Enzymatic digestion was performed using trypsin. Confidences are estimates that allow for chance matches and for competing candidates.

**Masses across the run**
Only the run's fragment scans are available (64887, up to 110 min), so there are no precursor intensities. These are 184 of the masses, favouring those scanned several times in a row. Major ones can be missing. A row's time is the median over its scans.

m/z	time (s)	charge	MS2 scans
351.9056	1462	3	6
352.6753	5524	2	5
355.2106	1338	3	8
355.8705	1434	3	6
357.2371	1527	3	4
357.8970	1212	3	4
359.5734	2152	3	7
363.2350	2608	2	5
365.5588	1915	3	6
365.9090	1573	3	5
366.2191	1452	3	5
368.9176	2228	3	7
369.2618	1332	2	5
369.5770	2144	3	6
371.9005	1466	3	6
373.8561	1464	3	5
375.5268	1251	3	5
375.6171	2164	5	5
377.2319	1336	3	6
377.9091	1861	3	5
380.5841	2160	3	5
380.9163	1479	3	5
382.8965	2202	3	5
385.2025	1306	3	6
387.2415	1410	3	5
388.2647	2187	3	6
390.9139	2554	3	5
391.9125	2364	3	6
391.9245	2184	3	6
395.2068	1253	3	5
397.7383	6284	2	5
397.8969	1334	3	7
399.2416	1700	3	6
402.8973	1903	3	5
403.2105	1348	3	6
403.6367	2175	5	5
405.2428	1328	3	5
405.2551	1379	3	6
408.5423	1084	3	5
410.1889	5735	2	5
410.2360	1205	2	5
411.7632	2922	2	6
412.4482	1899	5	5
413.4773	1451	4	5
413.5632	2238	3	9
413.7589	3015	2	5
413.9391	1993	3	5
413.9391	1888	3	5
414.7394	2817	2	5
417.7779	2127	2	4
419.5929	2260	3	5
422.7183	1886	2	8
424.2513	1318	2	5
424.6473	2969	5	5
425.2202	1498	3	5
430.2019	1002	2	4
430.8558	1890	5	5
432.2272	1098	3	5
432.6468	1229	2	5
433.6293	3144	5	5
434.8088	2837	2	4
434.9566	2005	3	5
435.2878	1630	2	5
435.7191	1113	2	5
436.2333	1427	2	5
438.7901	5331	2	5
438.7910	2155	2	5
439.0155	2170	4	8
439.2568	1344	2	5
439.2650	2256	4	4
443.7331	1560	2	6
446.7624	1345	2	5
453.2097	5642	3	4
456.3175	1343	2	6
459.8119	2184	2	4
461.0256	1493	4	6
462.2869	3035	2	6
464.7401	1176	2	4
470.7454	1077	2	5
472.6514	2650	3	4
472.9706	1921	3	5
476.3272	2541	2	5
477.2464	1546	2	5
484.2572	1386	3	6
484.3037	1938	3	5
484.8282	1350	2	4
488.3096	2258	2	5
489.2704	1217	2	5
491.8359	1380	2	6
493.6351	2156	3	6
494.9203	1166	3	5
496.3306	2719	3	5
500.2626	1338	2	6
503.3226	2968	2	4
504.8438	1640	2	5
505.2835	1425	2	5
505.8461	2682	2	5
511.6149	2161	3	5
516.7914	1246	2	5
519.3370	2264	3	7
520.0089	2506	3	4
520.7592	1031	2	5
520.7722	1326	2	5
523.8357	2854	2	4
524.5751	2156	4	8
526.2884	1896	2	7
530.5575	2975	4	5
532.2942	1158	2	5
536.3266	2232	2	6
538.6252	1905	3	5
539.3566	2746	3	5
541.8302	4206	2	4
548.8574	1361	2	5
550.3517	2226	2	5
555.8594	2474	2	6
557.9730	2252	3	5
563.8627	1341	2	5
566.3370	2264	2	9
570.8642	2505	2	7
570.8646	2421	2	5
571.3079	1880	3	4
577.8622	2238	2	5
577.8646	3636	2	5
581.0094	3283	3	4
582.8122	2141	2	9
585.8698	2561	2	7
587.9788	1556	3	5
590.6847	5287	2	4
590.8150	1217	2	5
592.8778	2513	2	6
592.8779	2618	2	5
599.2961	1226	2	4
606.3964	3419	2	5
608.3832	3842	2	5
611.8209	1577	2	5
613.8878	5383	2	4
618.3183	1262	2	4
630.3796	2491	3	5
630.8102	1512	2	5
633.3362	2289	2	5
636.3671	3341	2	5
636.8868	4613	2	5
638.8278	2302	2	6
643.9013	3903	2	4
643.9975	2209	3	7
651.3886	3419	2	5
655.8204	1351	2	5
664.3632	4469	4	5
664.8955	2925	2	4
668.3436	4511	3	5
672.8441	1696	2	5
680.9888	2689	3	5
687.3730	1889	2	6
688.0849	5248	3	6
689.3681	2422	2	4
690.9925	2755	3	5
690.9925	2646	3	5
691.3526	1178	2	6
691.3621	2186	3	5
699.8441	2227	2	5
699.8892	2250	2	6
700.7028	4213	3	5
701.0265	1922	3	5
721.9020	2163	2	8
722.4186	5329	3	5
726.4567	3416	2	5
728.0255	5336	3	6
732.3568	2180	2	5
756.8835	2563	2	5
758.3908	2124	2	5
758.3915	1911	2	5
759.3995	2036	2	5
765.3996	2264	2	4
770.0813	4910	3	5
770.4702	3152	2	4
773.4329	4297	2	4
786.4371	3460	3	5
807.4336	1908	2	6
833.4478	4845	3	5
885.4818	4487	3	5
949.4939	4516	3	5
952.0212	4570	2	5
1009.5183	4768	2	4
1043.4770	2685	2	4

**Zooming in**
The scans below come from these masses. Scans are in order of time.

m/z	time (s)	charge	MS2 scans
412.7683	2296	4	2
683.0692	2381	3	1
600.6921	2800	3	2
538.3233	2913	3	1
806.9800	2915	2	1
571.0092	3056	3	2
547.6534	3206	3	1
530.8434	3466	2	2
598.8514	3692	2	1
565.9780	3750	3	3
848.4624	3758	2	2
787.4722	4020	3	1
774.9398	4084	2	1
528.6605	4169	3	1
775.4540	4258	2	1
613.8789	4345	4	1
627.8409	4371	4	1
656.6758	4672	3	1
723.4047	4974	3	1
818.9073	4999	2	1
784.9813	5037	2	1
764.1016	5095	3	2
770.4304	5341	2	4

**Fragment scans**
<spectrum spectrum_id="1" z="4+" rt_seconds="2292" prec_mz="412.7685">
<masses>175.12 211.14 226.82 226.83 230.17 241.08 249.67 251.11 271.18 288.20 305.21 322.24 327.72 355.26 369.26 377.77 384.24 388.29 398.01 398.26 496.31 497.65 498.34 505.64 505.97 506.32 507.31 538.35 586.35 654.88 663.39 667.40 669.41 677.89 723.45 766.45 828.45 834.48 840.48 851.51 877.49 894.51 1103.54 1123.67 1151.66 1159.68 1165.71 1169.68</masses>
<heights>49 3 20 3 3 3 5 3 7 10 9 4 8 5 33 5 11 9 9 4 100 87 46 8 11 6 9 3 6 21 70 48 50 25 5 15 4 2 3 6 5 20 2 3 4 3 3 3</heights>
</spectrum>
Proposed peptide: [TMTpro]-K[TMTpro]QERPLLR
Probability: 85%
Assignments:
y1 175.12
y4++ 249.67
y2-NH3 271.18
y2 288.20
cleaved tag 305.21
y5++ 327.72
b1++ 369.26
b4+++ 384.24
y4 498.34
y6-NH3 766.45
y7-NH3 894.51

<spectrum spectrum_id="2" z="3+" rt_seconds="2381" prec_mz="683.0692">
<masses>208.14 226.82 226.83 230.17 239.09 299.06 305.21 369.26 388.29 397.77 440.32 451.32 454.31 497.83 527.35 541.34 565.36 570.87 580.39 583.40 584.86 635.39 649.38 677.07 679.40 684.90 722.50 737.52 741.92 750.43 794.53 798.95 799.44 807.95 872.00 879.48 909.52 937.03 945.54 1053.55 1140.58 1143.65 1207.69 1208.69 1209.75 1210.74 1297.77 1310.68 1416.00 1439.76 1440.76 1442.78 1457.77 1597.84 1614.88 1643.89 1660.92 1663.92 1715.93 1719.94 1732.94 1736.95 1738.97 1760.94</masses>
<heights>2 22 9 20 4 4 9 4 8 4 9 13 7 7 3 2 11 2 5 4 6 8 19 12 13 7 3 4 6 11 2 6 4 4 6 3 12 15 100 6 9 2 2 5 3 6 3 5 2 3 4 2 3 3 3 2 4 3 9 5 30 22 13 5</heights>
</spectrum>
Proposed peptide: [TMTpro]-K[TMTpro]GDIGAFDSPK[TMTpro]
Probability: 65%
Could also be: [TMTpro]-K[TMTpro]GIDGAFDSPK[TMTpro] (confidence 5%)
Assignments (best match):
cleaved tag 305.21
b1++ 369.26
b2++ 397.77
y1 451.32
b7++ 649.38
precursor-H2O+++ 677.07
b1 737.52
y4 750.43
b2 794.53
b10++ 798.95
y5-H2O 879.48
b7 1297.77
y10 1310.68

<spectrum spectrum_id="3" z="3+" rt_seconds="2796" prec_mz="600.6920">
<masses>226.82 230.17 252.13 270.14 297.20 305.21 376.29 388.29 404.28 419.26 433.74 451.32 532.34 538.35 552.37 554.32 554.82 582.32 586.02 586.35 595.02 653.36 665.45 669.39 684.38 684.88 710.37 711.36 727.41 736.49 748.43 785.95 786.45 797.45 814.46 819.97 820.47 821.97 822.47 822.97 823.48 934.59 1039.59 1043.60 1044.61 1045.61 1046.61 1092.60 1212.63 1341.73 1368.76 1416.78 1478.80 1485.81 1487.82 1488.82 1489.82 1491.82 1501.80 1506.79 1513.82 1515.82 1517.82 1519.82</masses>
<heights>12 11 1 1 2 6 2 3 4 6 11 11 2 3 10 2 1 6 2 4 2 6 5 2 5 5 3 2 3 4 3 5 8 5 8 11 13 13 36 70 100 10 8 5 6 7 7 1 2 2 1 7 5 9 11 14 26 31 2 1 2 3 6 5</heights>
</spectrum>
Proposed peptide: [TMTpro]-NYAGRPTALTK[TMTpro]
Probability: 90%
Assignments:
cleaved tag 305.21
b1 419.26
b5++ 433.74
y1 451.32
y2 552.37
a2 554.32
b2 582.32
precursor-NH3+++ 595.02
b3 653.36
y3 665.45
b4 710.37
y4 736.49
y6 934.59

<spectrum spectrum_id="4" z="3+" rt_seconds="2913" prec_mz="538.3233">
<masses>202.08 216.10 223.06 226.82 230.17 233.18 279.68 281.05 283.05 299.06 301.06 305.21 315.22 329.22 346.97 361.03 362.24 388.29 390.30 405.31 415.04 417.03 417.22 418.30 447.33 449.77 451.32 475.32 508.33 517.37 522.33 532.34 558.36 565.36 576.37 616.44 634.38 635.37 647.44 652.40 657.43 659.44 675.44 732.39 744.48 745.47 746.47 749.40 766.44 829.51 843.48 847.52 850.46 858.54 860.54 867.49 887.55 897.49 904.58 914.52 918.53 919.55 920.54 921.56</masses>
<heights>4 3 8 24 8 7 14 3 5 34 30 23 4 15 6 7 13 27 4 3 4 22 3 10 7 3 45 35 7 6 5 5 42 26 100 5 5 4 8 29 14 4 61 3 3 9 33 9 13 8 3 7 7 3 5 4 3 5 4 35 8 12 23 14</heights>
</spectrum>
Proposed peptide: [TMTpro]-GITVATNSNK[TMTpro]
Probability: 99%
Assignments:
internal-NS 202.08
internal-TN 216.10
cleaved tag 305.21
b1 362.24
a2 447.33
y1 451.32
b2 475.32
b3-H2O 558.36
y2 565.36
b3 576.37
y3-H2O 634.38
y3-NH3 635.37
a4 647.44
y3 652.40
b4-H2O 657.43
b4 675.44
b5 746.47
y4 766.44
b6-H2O 829.51
b6 847.52
y5-NH3 850.46
y5 867.49

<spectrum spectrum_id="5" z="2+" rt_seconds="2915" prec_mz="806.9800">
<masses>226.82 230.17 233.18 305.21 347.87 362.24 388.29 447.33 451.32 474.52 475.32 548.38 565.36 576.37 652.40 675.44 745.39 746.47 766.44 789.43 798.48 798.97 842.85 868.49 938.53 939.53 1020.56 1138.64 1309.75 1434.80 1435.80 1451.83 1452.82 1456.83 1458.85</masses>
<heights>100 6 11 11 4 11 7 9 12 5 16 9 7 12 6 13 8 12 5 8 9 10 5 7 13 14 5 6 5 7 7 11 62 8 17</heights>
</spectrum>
The same neutral mass as scan 4, in a different charge state and at about the same time. Recurring here: scan 4's b2, b3, b4, b5, y1, y2, y3 and y4.
Proposed peptide: [TMTpro]-GITVATNSNK[TMTpro]
Probability: 99%
Assignments:
cleaved tag 305.21
b1 362.24
a2 447.33
y1 451.32
b2 475.32
a3 548.38
y2 565.36
b3 576.37
y3 652.40
b4 675.44
b5 746.47
y4 766.44
y6 938.53
y6 isotope 939.53
y7-NH3 1020.56
y8 1138.64

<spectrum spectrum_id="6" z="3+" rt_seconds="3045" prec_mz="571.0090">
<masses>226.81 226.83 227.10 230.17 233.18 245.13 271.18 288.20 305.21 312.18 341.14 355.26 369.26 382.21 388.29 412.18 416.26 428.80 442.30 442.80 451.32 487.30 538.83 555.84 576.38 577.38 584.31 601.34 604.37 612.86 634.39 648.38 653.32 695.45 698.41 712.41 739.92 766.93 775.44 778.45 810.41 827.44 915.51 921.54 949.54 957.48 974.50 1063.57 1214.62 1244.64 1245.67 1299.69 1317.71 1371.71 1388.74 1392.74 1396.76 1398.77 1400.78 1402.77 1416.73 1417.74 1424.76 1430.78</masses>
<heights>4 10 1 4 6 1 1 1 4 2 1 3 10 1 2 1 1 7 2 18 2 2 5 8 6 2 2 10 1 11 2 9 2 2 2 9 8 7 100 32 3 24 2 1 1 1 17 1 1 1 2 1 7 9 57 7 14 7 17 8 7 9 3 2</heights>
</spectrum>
Proposed peptide: [TMTpro]-K[TMTpro]FPENAQLR
Probability: 99%
Assignments:
y2-NH3 271.18
y2 288.20
cleaved tag 305.21
internal-PEN 341.14
b1++ 369.26
internal-PENA 412.18
y3 416.26
b2++ 442.80
y4 487.30
b4++ 555.84
y5-NH3 584.31
y5 601.34
b5++ 612.86
b6++ 648.38
b7++ 712.41
y7-NH3 810.41
y7 827.44
y8-NH3 957.48
y8 974.50

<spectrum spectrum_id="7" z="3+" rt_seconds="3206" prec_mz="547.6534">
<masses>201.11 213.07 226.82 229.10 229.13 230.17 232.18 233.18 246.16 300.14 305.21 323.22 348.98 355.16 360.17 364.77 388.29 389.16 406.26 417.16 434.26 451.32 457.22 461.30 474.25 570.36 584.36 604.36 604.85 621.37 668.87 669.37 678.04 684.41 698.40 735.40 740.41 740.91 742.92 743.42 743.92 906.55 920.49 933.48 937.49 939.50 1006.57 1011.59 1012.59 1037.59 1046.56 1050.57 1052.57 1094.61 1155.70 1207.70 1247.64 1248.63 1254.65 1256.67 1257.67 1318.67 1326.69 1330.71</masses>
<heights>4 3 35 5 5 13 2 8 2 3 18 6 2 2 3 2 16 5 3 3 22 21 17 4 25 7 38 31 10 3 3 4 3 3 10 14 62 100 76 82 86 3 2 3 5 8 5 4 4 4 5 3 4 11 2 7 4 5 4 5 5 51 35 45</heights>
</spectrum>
Proposed peptide: [TMTpro]-ELGMK[TMTpro]PMAR
Probability: 99%
Assignments:
y2-NH3 229.13
y2 246.16
cleaved tag 305.21
y3-NH3 360.17
a1 406.26
b1 434.26
y4-NH3 457.22
y4 474.25
b5++ 584.36
b3 604.36
b7++ 698.40
b4 735.40
y5 906.55
y6 1037.59
y7 1094.61
y8 1207.70

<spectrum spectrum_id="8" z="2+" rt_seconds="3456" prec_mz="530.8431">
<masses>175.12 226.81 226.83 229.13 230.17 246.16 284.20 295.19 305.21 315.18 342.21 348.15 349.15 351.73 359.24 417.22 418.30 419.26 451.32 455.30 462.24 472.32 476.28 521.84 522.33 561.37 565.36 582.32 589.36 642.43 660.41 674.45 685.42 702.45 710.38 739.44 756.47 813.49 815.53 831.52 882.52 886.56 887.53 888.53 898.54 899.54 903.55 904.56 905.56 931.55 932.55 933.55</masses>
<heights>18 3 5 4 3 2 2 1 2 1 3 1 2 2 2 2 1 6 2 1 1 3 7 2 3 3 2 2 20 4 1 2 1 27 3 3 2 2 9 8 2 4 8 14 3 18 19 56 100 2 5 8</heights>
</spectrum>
Proposed peptide: [TMTpro]-NGLLLAR
Probability: 99%
Assignments:
y1 175.12
y2-NH3 229.13
y2 246.16
internal-GLL 284.20
cleaved tag 305.21
y3-NH3 342.21
y3 359.24
b1 419.26
y4-NH3 455.30
y4 472.32
b2 476.28
precursor-H2O++ 521.84
precursor-NH3++ 522.33
a3 561.37
b3 589.36
y6 642.43
a4 674.45
b4-NH3 685.42
b4 702.45
b5 815.53
b6 886.56

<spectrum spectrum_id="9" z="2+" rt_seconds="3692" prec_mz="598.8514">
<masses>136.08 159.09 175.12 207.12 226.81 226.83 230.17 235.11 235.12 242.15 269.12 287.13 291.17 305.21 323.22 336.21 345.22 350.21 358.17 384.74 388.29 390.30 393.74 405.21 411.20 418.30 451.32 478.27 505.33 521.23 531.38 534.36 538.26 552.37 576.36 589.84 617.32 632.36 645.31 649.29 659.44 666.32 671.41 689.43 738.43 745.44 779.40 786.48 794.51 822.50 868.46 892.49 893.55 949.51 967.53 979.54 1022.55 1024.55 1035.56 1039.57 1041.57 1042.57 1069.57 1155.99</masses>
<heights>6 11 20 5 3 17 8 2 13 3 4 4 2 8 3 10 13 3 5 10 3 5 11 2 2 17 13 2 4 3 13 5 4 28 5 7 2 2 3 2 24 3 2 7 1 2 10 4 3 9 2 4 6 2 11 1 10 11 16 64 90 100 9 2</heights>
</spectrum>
Proposed peptide: [TMTpro]-LLQYAER
Probability: 99%
Assignments:
imm Y 136.08
y1 175.12
y2-NH3 287.13
cleaved tag 305.21
y3-NH3 358.17
a1 390.30
internal-LQY 405.21
b1 418.30
y4-NH3 521.23
b2 531.38
y4 538.26
y5-NH3 649.29
b3 659.44
y5 666.32
y6 779.40
a4 794.51
b4 822.50
b5 893.55

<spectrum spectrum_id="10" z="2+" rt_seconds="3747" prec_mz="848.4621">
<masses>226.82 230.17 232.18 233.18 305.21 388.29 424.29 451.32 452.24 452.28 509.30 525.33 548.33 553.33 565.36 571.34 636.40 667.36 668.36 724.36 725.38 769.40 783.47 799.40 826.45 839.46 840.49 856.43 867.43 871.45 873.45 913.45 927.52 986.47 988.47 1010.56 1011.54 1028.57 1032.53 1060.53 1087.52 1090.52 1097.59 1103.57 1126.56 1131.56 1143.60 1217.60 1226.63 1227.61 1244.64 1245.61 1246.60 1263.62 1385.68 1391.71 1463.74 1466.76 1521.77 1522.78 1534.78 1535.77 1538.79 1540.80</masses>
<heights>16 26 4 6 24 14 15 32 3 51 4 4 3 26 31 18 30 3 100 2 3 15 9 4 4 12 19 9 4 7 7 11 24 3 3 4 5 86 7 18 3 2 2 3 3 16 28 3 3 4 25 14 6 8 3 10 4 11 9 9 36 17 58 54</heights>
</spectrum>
Proposed peptide: [TMTpro]-FTN[Deamidated]TSGFANK[TMTpro]
Probability: 99%
Assignments:
cleaved tag 305.21
a1 424.29
y1 451.32
b1 452.28
a2 525.33
y2-NH3 548.33
b2 553.33
y2 565.36
y3 636.40
b3 668.36
b4 769.40
y4 783.47
precursor-H2O++ 839.46
y5 840.49
b5 856.43
b6 913.45
y6 927.52
y7-H2O 1010.56
y7-NH3 1011.54
y7 1028.57
a7 1032.53
b7 1060.53
a8 1103.57
y8-NH3 1126.56
b8 1131.56
y8 1143.60
y9-H2O 1226.63
y9 1244.64
b9 1245.61

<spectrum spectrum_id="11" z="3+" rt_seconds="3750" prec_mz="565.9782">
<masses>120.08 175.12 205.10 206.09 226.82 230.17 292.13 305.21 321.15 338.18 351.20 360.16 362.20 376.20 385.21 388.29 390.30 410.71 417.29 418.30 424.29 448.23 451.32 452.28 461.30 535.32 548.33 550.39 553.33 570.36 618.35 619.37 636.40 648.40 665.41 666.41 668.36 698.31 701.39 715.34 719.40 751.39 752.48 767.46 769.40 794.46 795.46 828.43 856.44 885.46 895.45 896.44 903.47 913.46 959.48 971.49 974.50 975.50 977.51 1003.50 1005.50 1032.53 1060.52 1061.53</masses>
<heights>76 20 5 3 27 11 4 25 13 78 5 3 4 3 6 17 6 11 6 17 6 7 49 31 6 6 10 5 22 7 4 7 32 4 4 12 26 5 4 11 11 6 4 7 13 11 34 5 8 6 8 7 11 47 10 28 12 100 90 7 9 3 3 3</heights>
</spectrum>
Same neutral mass as scan 10, in a different charge state and at about the same time. The peaks in common include scan 10's b2, b3, b4, b5, b6, b7, y1 and y3.
Proposed peptide: [TMTpro]-FTN[Deamidated]TSGFANK[TMTpro]
Probability: 99%
Assignments:
imm F 120.08
internal-SGF 292.13
cleaved tag 305.21
a1 424.29
y1 451.32
b1 452.28
b2-H2O 535.32
y2-NH3 548.33
b2 553.33
y3-NH3 619.37
y3 636.40
b3 668.36
b4-H2O 751.39
b4 769.40
b5 856.44
a6 885.46
b6-H2O 895.45
b6 913.46
a7 1032.53
b7 1060.52
b7 isotope 1061.53

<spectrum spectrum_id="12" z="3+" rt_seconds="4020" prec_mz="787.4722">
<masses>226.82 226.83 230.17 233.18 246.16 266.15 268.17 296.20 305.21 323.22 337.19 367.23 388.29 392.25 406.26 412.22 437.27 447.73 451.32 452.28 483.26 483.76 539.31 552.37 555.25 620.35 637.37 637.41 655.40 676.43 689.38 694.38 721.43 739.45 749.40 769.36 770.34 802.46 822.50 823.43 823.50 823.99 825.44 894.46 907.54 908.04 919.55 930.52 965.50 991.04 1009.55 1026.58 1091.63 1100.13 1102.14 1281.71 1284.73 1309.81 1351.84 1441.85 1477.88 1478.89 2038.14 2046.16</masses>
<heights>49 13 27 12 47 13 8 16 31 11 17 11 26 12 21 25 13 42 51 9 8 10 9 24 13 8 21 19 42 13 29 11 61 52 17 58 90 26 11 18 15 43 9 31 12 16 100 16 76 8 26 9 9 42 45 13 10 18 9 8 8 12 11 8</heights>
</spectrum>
Proposed peptide: [TMTpro]-SVEEFIK[TMTpro]PGQSVK[TMTpro]
Probability: 99%
Assignments:
cleaved tag 305.21
b1 392.25
y1 451.32
b3 620.35
y3 637.41
y7++ 676.43
b7++ 721.43
b4 749.40
y5 822.50
y6 919.55
b6 1009.55
y7 1351.84
b7 1441.85

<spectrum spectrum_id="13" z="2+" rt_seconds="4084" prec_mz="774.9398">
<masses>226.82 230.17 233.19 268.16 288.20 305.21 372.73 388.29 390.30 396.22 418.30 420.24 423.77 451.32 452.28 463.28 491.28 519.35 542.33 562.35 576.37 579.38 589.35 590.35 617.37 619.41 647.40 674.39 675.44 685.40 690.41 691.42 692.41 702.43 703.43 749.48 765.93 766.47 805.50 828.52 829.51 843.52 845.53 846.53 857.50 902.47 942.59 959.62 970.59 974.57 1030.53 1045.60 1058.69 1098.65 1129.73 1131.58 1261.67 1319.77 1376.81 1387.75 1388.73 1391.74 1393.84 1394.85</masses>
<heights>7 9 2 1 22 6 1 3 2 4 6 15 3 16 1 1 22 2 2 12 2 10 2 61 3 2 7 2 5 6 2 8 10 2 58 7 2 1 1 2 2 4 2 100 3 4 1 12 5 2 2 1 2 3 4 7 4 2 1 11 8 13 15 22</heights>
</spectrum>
Proposed peptide: [TMTpro]-LTGAPVMATDLR
Probability: 90%
Assignments:
y2 288.20
cleaved tag 305.21
a1 390.30
b1 418.30
b2 519.35
b3 576.37
a4 619.41
b4 647.40
precursor-H2O++ 765.93
b6 843.52
y8 902.47
b7 974.57
y10 1030.53
b8 1045.60
y11 1131.58
b10 1261.67
Likely co-fragmented peptide: [TMTpro]-DAVIPGLQK[TMTpro] (2+), giving y1 451.32, b2 491.28, y2 579.38, b3 590.35, b4 703.43, y4 749.48, y5 846.53, b6 857.50, y6 959.62, b7 970.59, y7 1058.69, b8 1098.65, y8 1129.73

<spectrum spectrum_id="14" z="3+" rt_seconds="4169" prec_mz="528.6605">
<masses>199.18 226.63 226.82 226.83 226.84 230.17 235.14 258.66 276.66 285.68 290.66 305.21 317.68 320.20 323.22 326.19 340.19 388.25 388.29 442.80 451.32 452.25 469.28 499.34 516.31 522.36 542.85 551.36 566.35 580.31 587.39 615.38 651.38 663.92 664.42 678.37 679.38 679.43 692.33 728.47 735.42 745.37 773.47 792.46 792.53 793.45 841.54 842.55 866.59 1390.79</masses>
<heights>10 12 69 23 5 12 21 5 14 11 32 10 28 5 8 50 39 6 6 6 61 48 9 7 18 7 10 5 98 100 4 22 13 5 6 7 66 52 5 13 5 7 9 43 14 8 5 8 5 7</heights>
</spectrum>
Proposed peptide: [TMTpro]-M[Oxidation]QVILLDK[TMTpro]
Probability: 99%
Assignments:
cleaved tag 305.21
y1 451.32
b1 452.25
b2-CH4SO 516.31
y2 566.35
b2 580.31
b3-CH4SO 615.38
a3 651.38
b3 679.38
y3 679.43
b4-CH4SO 728.47
b4 792.46
b5-CH4SO 841.54

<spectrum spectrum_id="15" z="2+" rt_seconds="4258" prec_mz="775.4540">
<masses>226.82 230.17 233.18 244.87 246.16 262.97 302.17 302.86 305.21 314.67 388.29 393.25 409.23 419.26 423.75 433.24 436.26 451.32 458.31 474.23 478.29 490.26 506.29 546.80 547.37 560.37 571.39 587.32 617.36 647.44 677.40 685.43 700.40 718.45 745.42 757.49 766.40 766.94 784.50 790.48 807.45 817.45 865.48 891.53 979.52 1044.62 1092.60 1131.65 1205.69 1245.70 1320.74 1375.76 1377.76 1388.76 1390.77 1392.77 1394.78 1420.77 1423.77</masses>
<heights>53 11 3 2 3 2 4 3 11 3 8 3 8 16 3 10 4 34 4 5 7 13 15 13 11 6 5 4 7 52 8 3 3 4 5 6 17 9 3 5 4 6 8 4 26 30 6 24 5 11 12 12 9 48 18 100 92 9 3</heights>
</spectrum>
Proposed peptide: [TMTpro]-NSPYVNILVAR
Probability: 99%
Assignments:
y2 246.16
cleaved tag 305.21
b1 419.26
y4 458.31
internal-PYVN 474.23
a2 478.29
b2 506.29
y5 571.39
internal-PYVNI 587.32
y6 685.43
internal-PYVNIL 700.40
b4 766.40
precursor-NH3++ 766.94
y7 784.50
b5 865.48
b6 979.52
y9 1044.62
b7 1092.60
y10 1131.65
b8 1205.69
Likely co-fragmented peptide: [TMTpro]-MQILTAQGDFVHDNK[TMTpro] (3+), giving y1 451.32, b3 677.40, b4 790.48, y4 817.45, b5 891.53

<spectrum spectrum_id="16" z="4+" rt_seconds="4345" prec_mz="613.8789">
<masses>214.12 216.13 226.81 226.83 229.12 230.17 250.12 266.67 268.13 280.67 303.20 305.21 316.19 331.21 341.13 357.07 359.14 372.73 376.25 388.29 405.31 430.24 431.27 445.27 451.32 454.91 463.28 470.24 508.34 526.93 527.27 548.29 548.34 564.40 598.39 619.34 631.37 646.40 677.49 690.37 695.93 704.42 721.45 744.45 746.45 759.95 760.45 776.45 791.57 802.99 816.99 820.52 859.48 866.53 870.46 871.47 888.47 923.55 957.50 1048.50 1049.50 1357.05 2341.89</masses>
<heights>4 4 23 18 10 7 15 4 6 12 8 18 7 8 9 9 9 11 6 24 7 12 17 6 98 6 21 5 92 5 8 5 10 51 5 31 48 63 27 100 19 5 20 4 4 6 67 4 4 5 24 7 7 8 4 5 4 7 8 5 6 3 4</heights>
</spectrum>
Proposed peptide: [TMTpro]-ASPALDK[TMTpro]VEIVNVGK[TMTpro]
Probability: 70%
Could also be: [TMTpro]-ASPALDK[TMTpro]VELVNVGK[TMTpro] (confidence 30%)
Assignments (best match):
internal-VN 214.12
internal-LD 229.12
cleaved tag 305.21
b1 376.25
b2-H2O 445.27
y1 451.32
b2 463.28
y2 508.34
internal-DK[TMTpro] 548.34
b4 631.37
b7++ 646.40
b8++ 695.93
y4-NH3 704.42
y4 721.45
b5 744.45
b9++ 760.45
internal-DK[TMTpro]VE 776.45
b10++ 816.99
y5 820.52
b6 859.48
b11++ 866.53
b12++ 923.55

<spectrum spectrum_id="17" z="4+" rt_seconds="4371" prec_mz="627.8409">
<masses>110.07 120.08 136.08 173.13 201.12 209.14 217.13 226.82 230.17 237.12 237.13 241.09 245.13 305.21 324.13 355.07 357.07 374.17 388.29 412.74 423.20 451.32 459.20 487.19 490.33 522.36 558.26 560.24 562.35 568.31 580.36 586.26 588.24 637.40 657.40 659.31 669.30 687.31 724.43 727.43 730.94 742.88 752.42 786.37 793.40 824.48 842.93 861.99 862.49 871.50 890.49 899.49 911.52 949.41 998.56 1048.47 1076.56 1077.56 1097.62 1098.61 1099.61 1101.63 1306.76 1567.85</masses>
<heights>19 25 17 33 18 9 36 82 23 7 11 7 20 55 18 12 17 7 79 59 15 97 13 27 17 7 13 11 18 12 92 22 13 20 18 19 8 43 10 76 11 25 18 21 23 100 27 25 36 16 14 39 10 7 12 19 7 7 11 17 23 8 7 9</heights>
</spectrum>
Proposed peptide: VTYGEHVFDFGK[TMTpro]PFEK[TMTpro]
Probability: 98%
Assignments:
imm H 110.07
imm F 120.08
imm Y 136.08
a2 173.13
b2 201.12
internal-HV-CO 209.14
internal-PF-CO 217.13
internal-HV 237.13
internal-PF 245.13
cleaved tag 305.21
internal-GEH 324.13
internal-PFE 374.17
y4++ 412.74
internal-GEHV 423.20
y1 451.32
internal-YGEH 487.19
internal-GK[TMTpro] 490.33
y2-H2O 562.35
y2 580.36
internal-FGK[TMTpro] 637.40
y6++ 657.40
a6 659.31
b6-H2O 669.30
b6 687.31
y3 727.43
y7++ 730.94
internal-DFGK[TMTpro] 752.42
b7 786.37
y4 824.48
b12++ 842.93
y9++ 861.99
y9++ isotope 862.49
y10++ 911.52
b9 1048.47

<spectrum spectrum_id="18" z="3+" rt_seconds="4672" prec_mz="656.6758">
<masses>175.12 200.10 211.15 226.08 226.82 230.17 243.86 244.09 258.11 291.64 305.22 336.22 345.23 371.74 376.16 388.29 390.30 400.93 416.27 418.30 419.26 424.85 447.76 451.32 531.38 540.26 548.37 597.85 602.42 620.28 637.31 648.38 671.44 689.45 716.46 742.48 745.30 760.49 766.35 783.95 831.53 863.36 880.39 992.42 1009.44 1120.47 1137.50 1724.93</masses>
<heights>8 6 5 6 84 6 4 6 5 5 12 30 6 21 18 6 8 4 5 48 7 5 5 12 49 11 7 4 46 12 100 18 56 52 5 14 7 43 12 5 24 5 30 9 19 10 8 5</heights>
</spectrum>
Proposed peptide: [TMTpro]-LLASAAQENEPFW[Dioxidation]R
Probability: 90%
Assignments:
y1 175.12
internal-AQ 200.10
internal-EN-H2O 226.08
internal-EN 244.09
internal-QE 258.11
cleaved tag 305.22
y2-NH3 376.16
a1 390.30
b1 418.30
b2 531.38
y3 540.26
b3 602.42
y4-NH3 620.28
y4 637.31
b4-H2O 671.44
b4 689.45
b5-H2O 742.48
b5 760.49
y5 766.35
b6 831.53
y6-NH3 863.36
y6 880.39
y7-NH3 992.42
y7 1009.44
y8-NH3 1120.47
y8 1137.50

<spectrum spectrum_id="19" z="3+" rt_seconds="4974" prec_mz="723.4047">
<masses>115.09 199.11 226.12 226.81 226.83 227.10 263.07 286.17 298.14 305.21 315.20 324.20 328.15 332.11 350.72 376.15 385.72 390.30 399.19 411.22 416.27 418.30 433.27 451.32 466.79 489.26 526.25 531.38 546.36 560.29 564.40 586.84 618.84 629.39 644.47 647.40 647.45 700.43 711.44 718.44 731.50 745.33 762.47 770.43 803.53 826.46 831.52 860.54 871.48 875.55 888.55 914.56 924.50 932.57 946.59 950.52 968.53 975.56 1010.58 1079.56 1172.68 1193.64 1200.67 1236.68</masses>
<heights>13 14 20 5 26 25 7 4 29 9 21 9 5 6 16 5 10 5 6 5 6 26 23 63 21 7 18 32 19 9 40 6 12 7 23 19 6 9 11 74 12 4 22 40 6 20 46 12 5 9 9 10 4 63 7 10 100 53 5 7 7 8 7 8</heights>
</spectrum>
Proposed peptide: [TMTpro]-LILSEDPQPTPLAWQR
Probability: 99%
Assignments:
cleaved tag 305.21
internal-SED 332.11
y6++ 385.72
a1 390.30
b1 418.30
y3 489.26
b2 531.38
y4 560.29
b3 644.47
b4 731.50
y6 770.43
b5 860.54
y7 871.48
y8-H2O 950.52
y8 968.53
b6 975.56
y9-NH3 1079.56
a8 1172.68
y10 1193.64
b8 1200.67
Likely co-fragmented peptide: [TMTpro]-QITAITPEALDM[Oxidation]LK[TMTpro] (3+), giving y1 451.32, b2 546.36, y2 564.40, b3 647.40, y3 711.44, b4 718.44, y4 826.46, b5 831.52, b6 932.57, y6 1010.58, y8 1236.68

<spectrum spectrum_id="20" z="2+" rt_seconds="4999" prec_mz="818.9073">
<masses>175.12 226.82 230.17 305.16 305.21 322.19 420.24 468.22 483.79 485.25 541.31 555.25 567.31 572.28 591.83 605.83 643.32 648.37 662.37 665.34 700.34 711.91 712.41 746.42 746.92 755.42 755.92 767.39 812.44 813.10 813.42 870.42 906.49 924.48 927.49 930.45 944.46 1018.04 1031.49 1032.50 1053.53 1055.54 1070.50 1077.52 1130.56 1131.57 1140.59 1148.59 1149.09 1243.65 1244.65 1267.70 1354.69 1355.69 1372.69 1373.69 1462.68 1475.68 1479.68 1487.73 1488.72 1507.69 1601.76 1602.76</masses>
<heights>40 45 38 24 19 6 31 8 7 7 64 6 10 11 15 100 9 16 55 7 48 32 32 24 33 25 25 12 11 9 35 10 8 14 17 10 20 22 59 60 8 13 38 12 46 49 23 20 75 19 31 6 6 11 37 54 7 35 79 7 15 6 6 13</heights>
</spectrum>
Proposed peptide: [TMTpro]-FDAEYFWAGAR
Probability: 90%
Assignments:
y1 175.12
cleaved tag 305.21
b2 567.31
b4 767.39
y7 870.42
b5 930.45
y9 1070.50
b6 1077.52
b10 1462.68
Likely co-fragmented peptide: [TMTpro]-DK[TMTpro]NDEIVSMLGASYFR (3+), giving y2 322.19, y3 485.25, y4 572.28, y5 643.32, y6 700.34, y7 813.42, y8 944.46, y9 1031.49, y10 1130.56, y11 1243.65, y12 1372.69, y14 1601.76

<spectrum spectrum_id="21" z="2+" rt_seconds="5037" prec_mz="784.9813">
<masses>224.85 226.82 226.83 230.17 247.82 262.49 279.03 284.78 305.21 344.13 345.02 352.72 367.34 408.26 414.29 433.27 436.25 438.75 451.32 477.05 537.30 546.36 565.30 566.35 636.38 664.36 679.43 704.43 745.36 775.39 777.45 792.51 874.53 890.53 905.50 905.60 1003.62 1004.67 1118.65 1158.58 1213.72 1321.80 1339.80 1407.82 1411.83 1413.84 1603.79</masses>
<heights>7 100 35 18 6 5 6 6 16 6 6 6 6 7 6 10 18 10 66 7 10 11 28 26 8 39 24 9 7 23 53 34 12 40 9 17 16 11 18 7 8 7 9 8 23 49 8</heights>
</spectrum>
Relative to scan 14, this peptide measures about 15.01 Da lighter. The peaks in common include scan 14's y1, y2 and y3. Shifted by that mass: scan 14's b2 to 565.30, b3 to 664.36, b4 to 777.45.
Proposed peptide: [TMTpro]-MQ[Deamidated]VILLDK[TMTpro]
Probability: 99%
Assignments:
cleaved tag 305.21
a1 408.26
b1 436.25
y1 451.32
a2 537.30
b2 565.30
y2 566.35
b3 664.36
y3 679.43
b4 777.45
y4 792.51
b5 890.53
y5 905.60
b6 1003.62
y6 1004.67
b7 1118.65

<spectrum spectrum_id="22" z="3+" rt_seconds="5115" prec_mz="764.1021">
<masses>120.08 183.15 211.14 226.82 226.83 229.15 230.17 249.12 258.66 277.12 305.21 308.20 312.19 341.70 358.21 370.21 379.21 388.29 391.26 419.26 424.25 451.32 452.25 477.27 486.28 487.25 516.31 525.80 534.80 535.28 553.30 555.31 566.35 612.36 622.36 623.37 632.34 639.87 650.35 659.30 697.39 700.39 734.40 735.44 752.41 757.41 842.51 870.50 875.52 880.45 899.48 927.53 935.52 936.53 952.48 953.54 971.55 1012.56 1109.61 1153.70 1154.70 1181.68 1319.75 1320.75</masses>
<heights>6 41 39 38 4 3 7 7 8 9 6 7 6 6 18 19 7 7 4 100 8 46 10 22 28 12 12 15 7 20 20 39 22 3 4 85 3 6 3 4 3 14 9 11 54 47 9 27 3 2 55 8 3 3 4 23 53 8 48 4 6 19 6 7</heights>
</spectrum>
Proposed peptide: [TMTpro]-NPPSGITPLPLFEGDK[TMTpro]
Probability: 99%
Assignments:
imm F 120.08
internal-PL-CO 183.15
internal-PL 211.14
internal-FE-CO 249.12
internal-FE 277.12
cleaved tag 305.21
internal-PLP 308.20
internal-ITP 312.19
internal-PLF 358.21
a1 391.26
b1 419.26
y1 451.32
internal-PPSGI 452.25
internal-PLFE 487.25
b2 516.31
internal-PPSGIT 553.30
y7++ 555.31
y2 566.35
y3 623.37
internal-PLFEGD 659.30
internal-PLPLFE 697.39
b4 700.39
y4-H2O 734.40
y4 752.41
b5 757.41
a6 842.51
b6 870.50
y5 899.48
y15++ 936.53
b7-H2O 953.54
b7 971.55
y6 1012.56
y7 1109.61
b9 1181.68
y9 1319.75
y9 isotope 1320.75

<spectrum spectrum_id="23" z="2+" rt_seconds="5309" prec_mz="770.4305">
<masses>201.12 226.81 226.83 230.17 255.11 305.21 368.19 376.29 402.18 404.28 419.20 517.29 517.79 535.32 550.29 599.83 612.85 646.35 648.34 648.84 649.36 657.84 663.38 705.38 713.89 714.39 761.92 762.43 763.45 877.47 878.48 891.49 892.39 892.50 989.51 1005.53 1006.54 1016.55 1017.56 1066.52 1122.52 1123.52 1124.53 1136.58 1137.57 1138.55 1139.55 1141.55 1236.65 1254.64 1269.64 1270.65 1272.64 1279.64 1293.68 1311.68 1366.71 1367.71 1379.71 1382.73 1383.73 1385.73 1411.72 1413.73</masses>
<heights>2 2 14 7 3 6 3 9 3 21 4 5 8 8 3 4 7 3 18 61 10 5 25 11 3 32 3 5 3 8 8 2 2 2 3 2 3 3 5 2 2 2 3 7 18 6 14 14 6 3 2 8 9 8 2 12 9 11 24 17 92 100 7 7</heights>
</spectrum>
Proposed peptide: [TMTpro]-VMNLDRFDLL
Probability: 99%
Assignments:
cleaved tag 305.21
a1 376.29
b1 404.28
b6++ 517.29
b2 535.32
y5-NH3 646.35
b8++ 648.34
b3 649.36
y5 663.38
b5 877.47
b5 isotope 878.48
y7 891.49
y8 1005.53
b6-NH3 1016.55
y9 1136.58

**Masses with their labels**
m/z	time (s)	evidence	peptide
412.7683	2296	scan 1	[TMTpro]-K[TMTpro]QERPLLR
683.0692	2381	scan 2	[TMTpro]-K[TMTpro]GDIGAFDSPK[TMTpro] (uncertain)
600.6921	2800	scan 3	[TMTpro]-NYAGRPTALTK[TMTpro]
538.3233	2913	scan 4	[TMTpro]-GITVATNSNK[TMTpro]
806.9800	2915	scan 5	[TMTpro]-GITVATNSNK[TMTpro]
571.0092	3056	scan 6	[TMTpro]-K[TMTpro]FPENAQLR
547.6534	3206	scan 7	[TMTpro]-ELGMK[TMTpro]PMAR
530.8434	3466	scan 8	[TMTpro]-NGLLLAR
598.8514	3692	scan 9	[TMTpro]-LLQYAER
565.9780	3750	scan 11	[TMTpro]-FTN[Deamidated]TSGFANK[TMTpro]
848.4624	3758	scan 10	[TMTpro]-FTN[Deamidated]TSGFANK[TMTpro]
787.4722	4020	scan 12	[TMTpro]-SVEEFIK[TMTpro]PGQSVK[TMTpro]
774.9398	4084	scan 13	[TMTpro]-LTGAPVMATDLR
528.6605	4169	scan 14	[TMTpro]-M[Oxidation]QVILLDK[TMTpro]
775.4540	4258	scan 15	[TMTpro]-NSPYVNILVAR
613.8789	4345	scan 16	[TMTpro]-ASPALDK[TMTpro]VEIVNVGK[TMTpro] (I or L uncertain)
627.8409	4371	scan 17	VTYGEHVFDFGK[TMTpro]PFEK[TMTpro]
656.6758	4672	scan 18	[TMTpro]-LLASAAQENEPFW[Dioxidation]R
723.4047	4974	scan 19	[TMTpro]-LILSEDPQPTPLAWQR
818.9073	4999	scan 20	[TMTpro]-FDAEYFWAGAR
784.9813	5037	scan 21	[TMTpro]-MQ[Deamidated]VILLDK[TMTpro]
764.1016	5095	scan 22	[TMTpro]-NPPSGITPLPLFEGDK[TMTpro]
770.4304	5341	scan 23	[TMTpro]-VMNLDRFDLL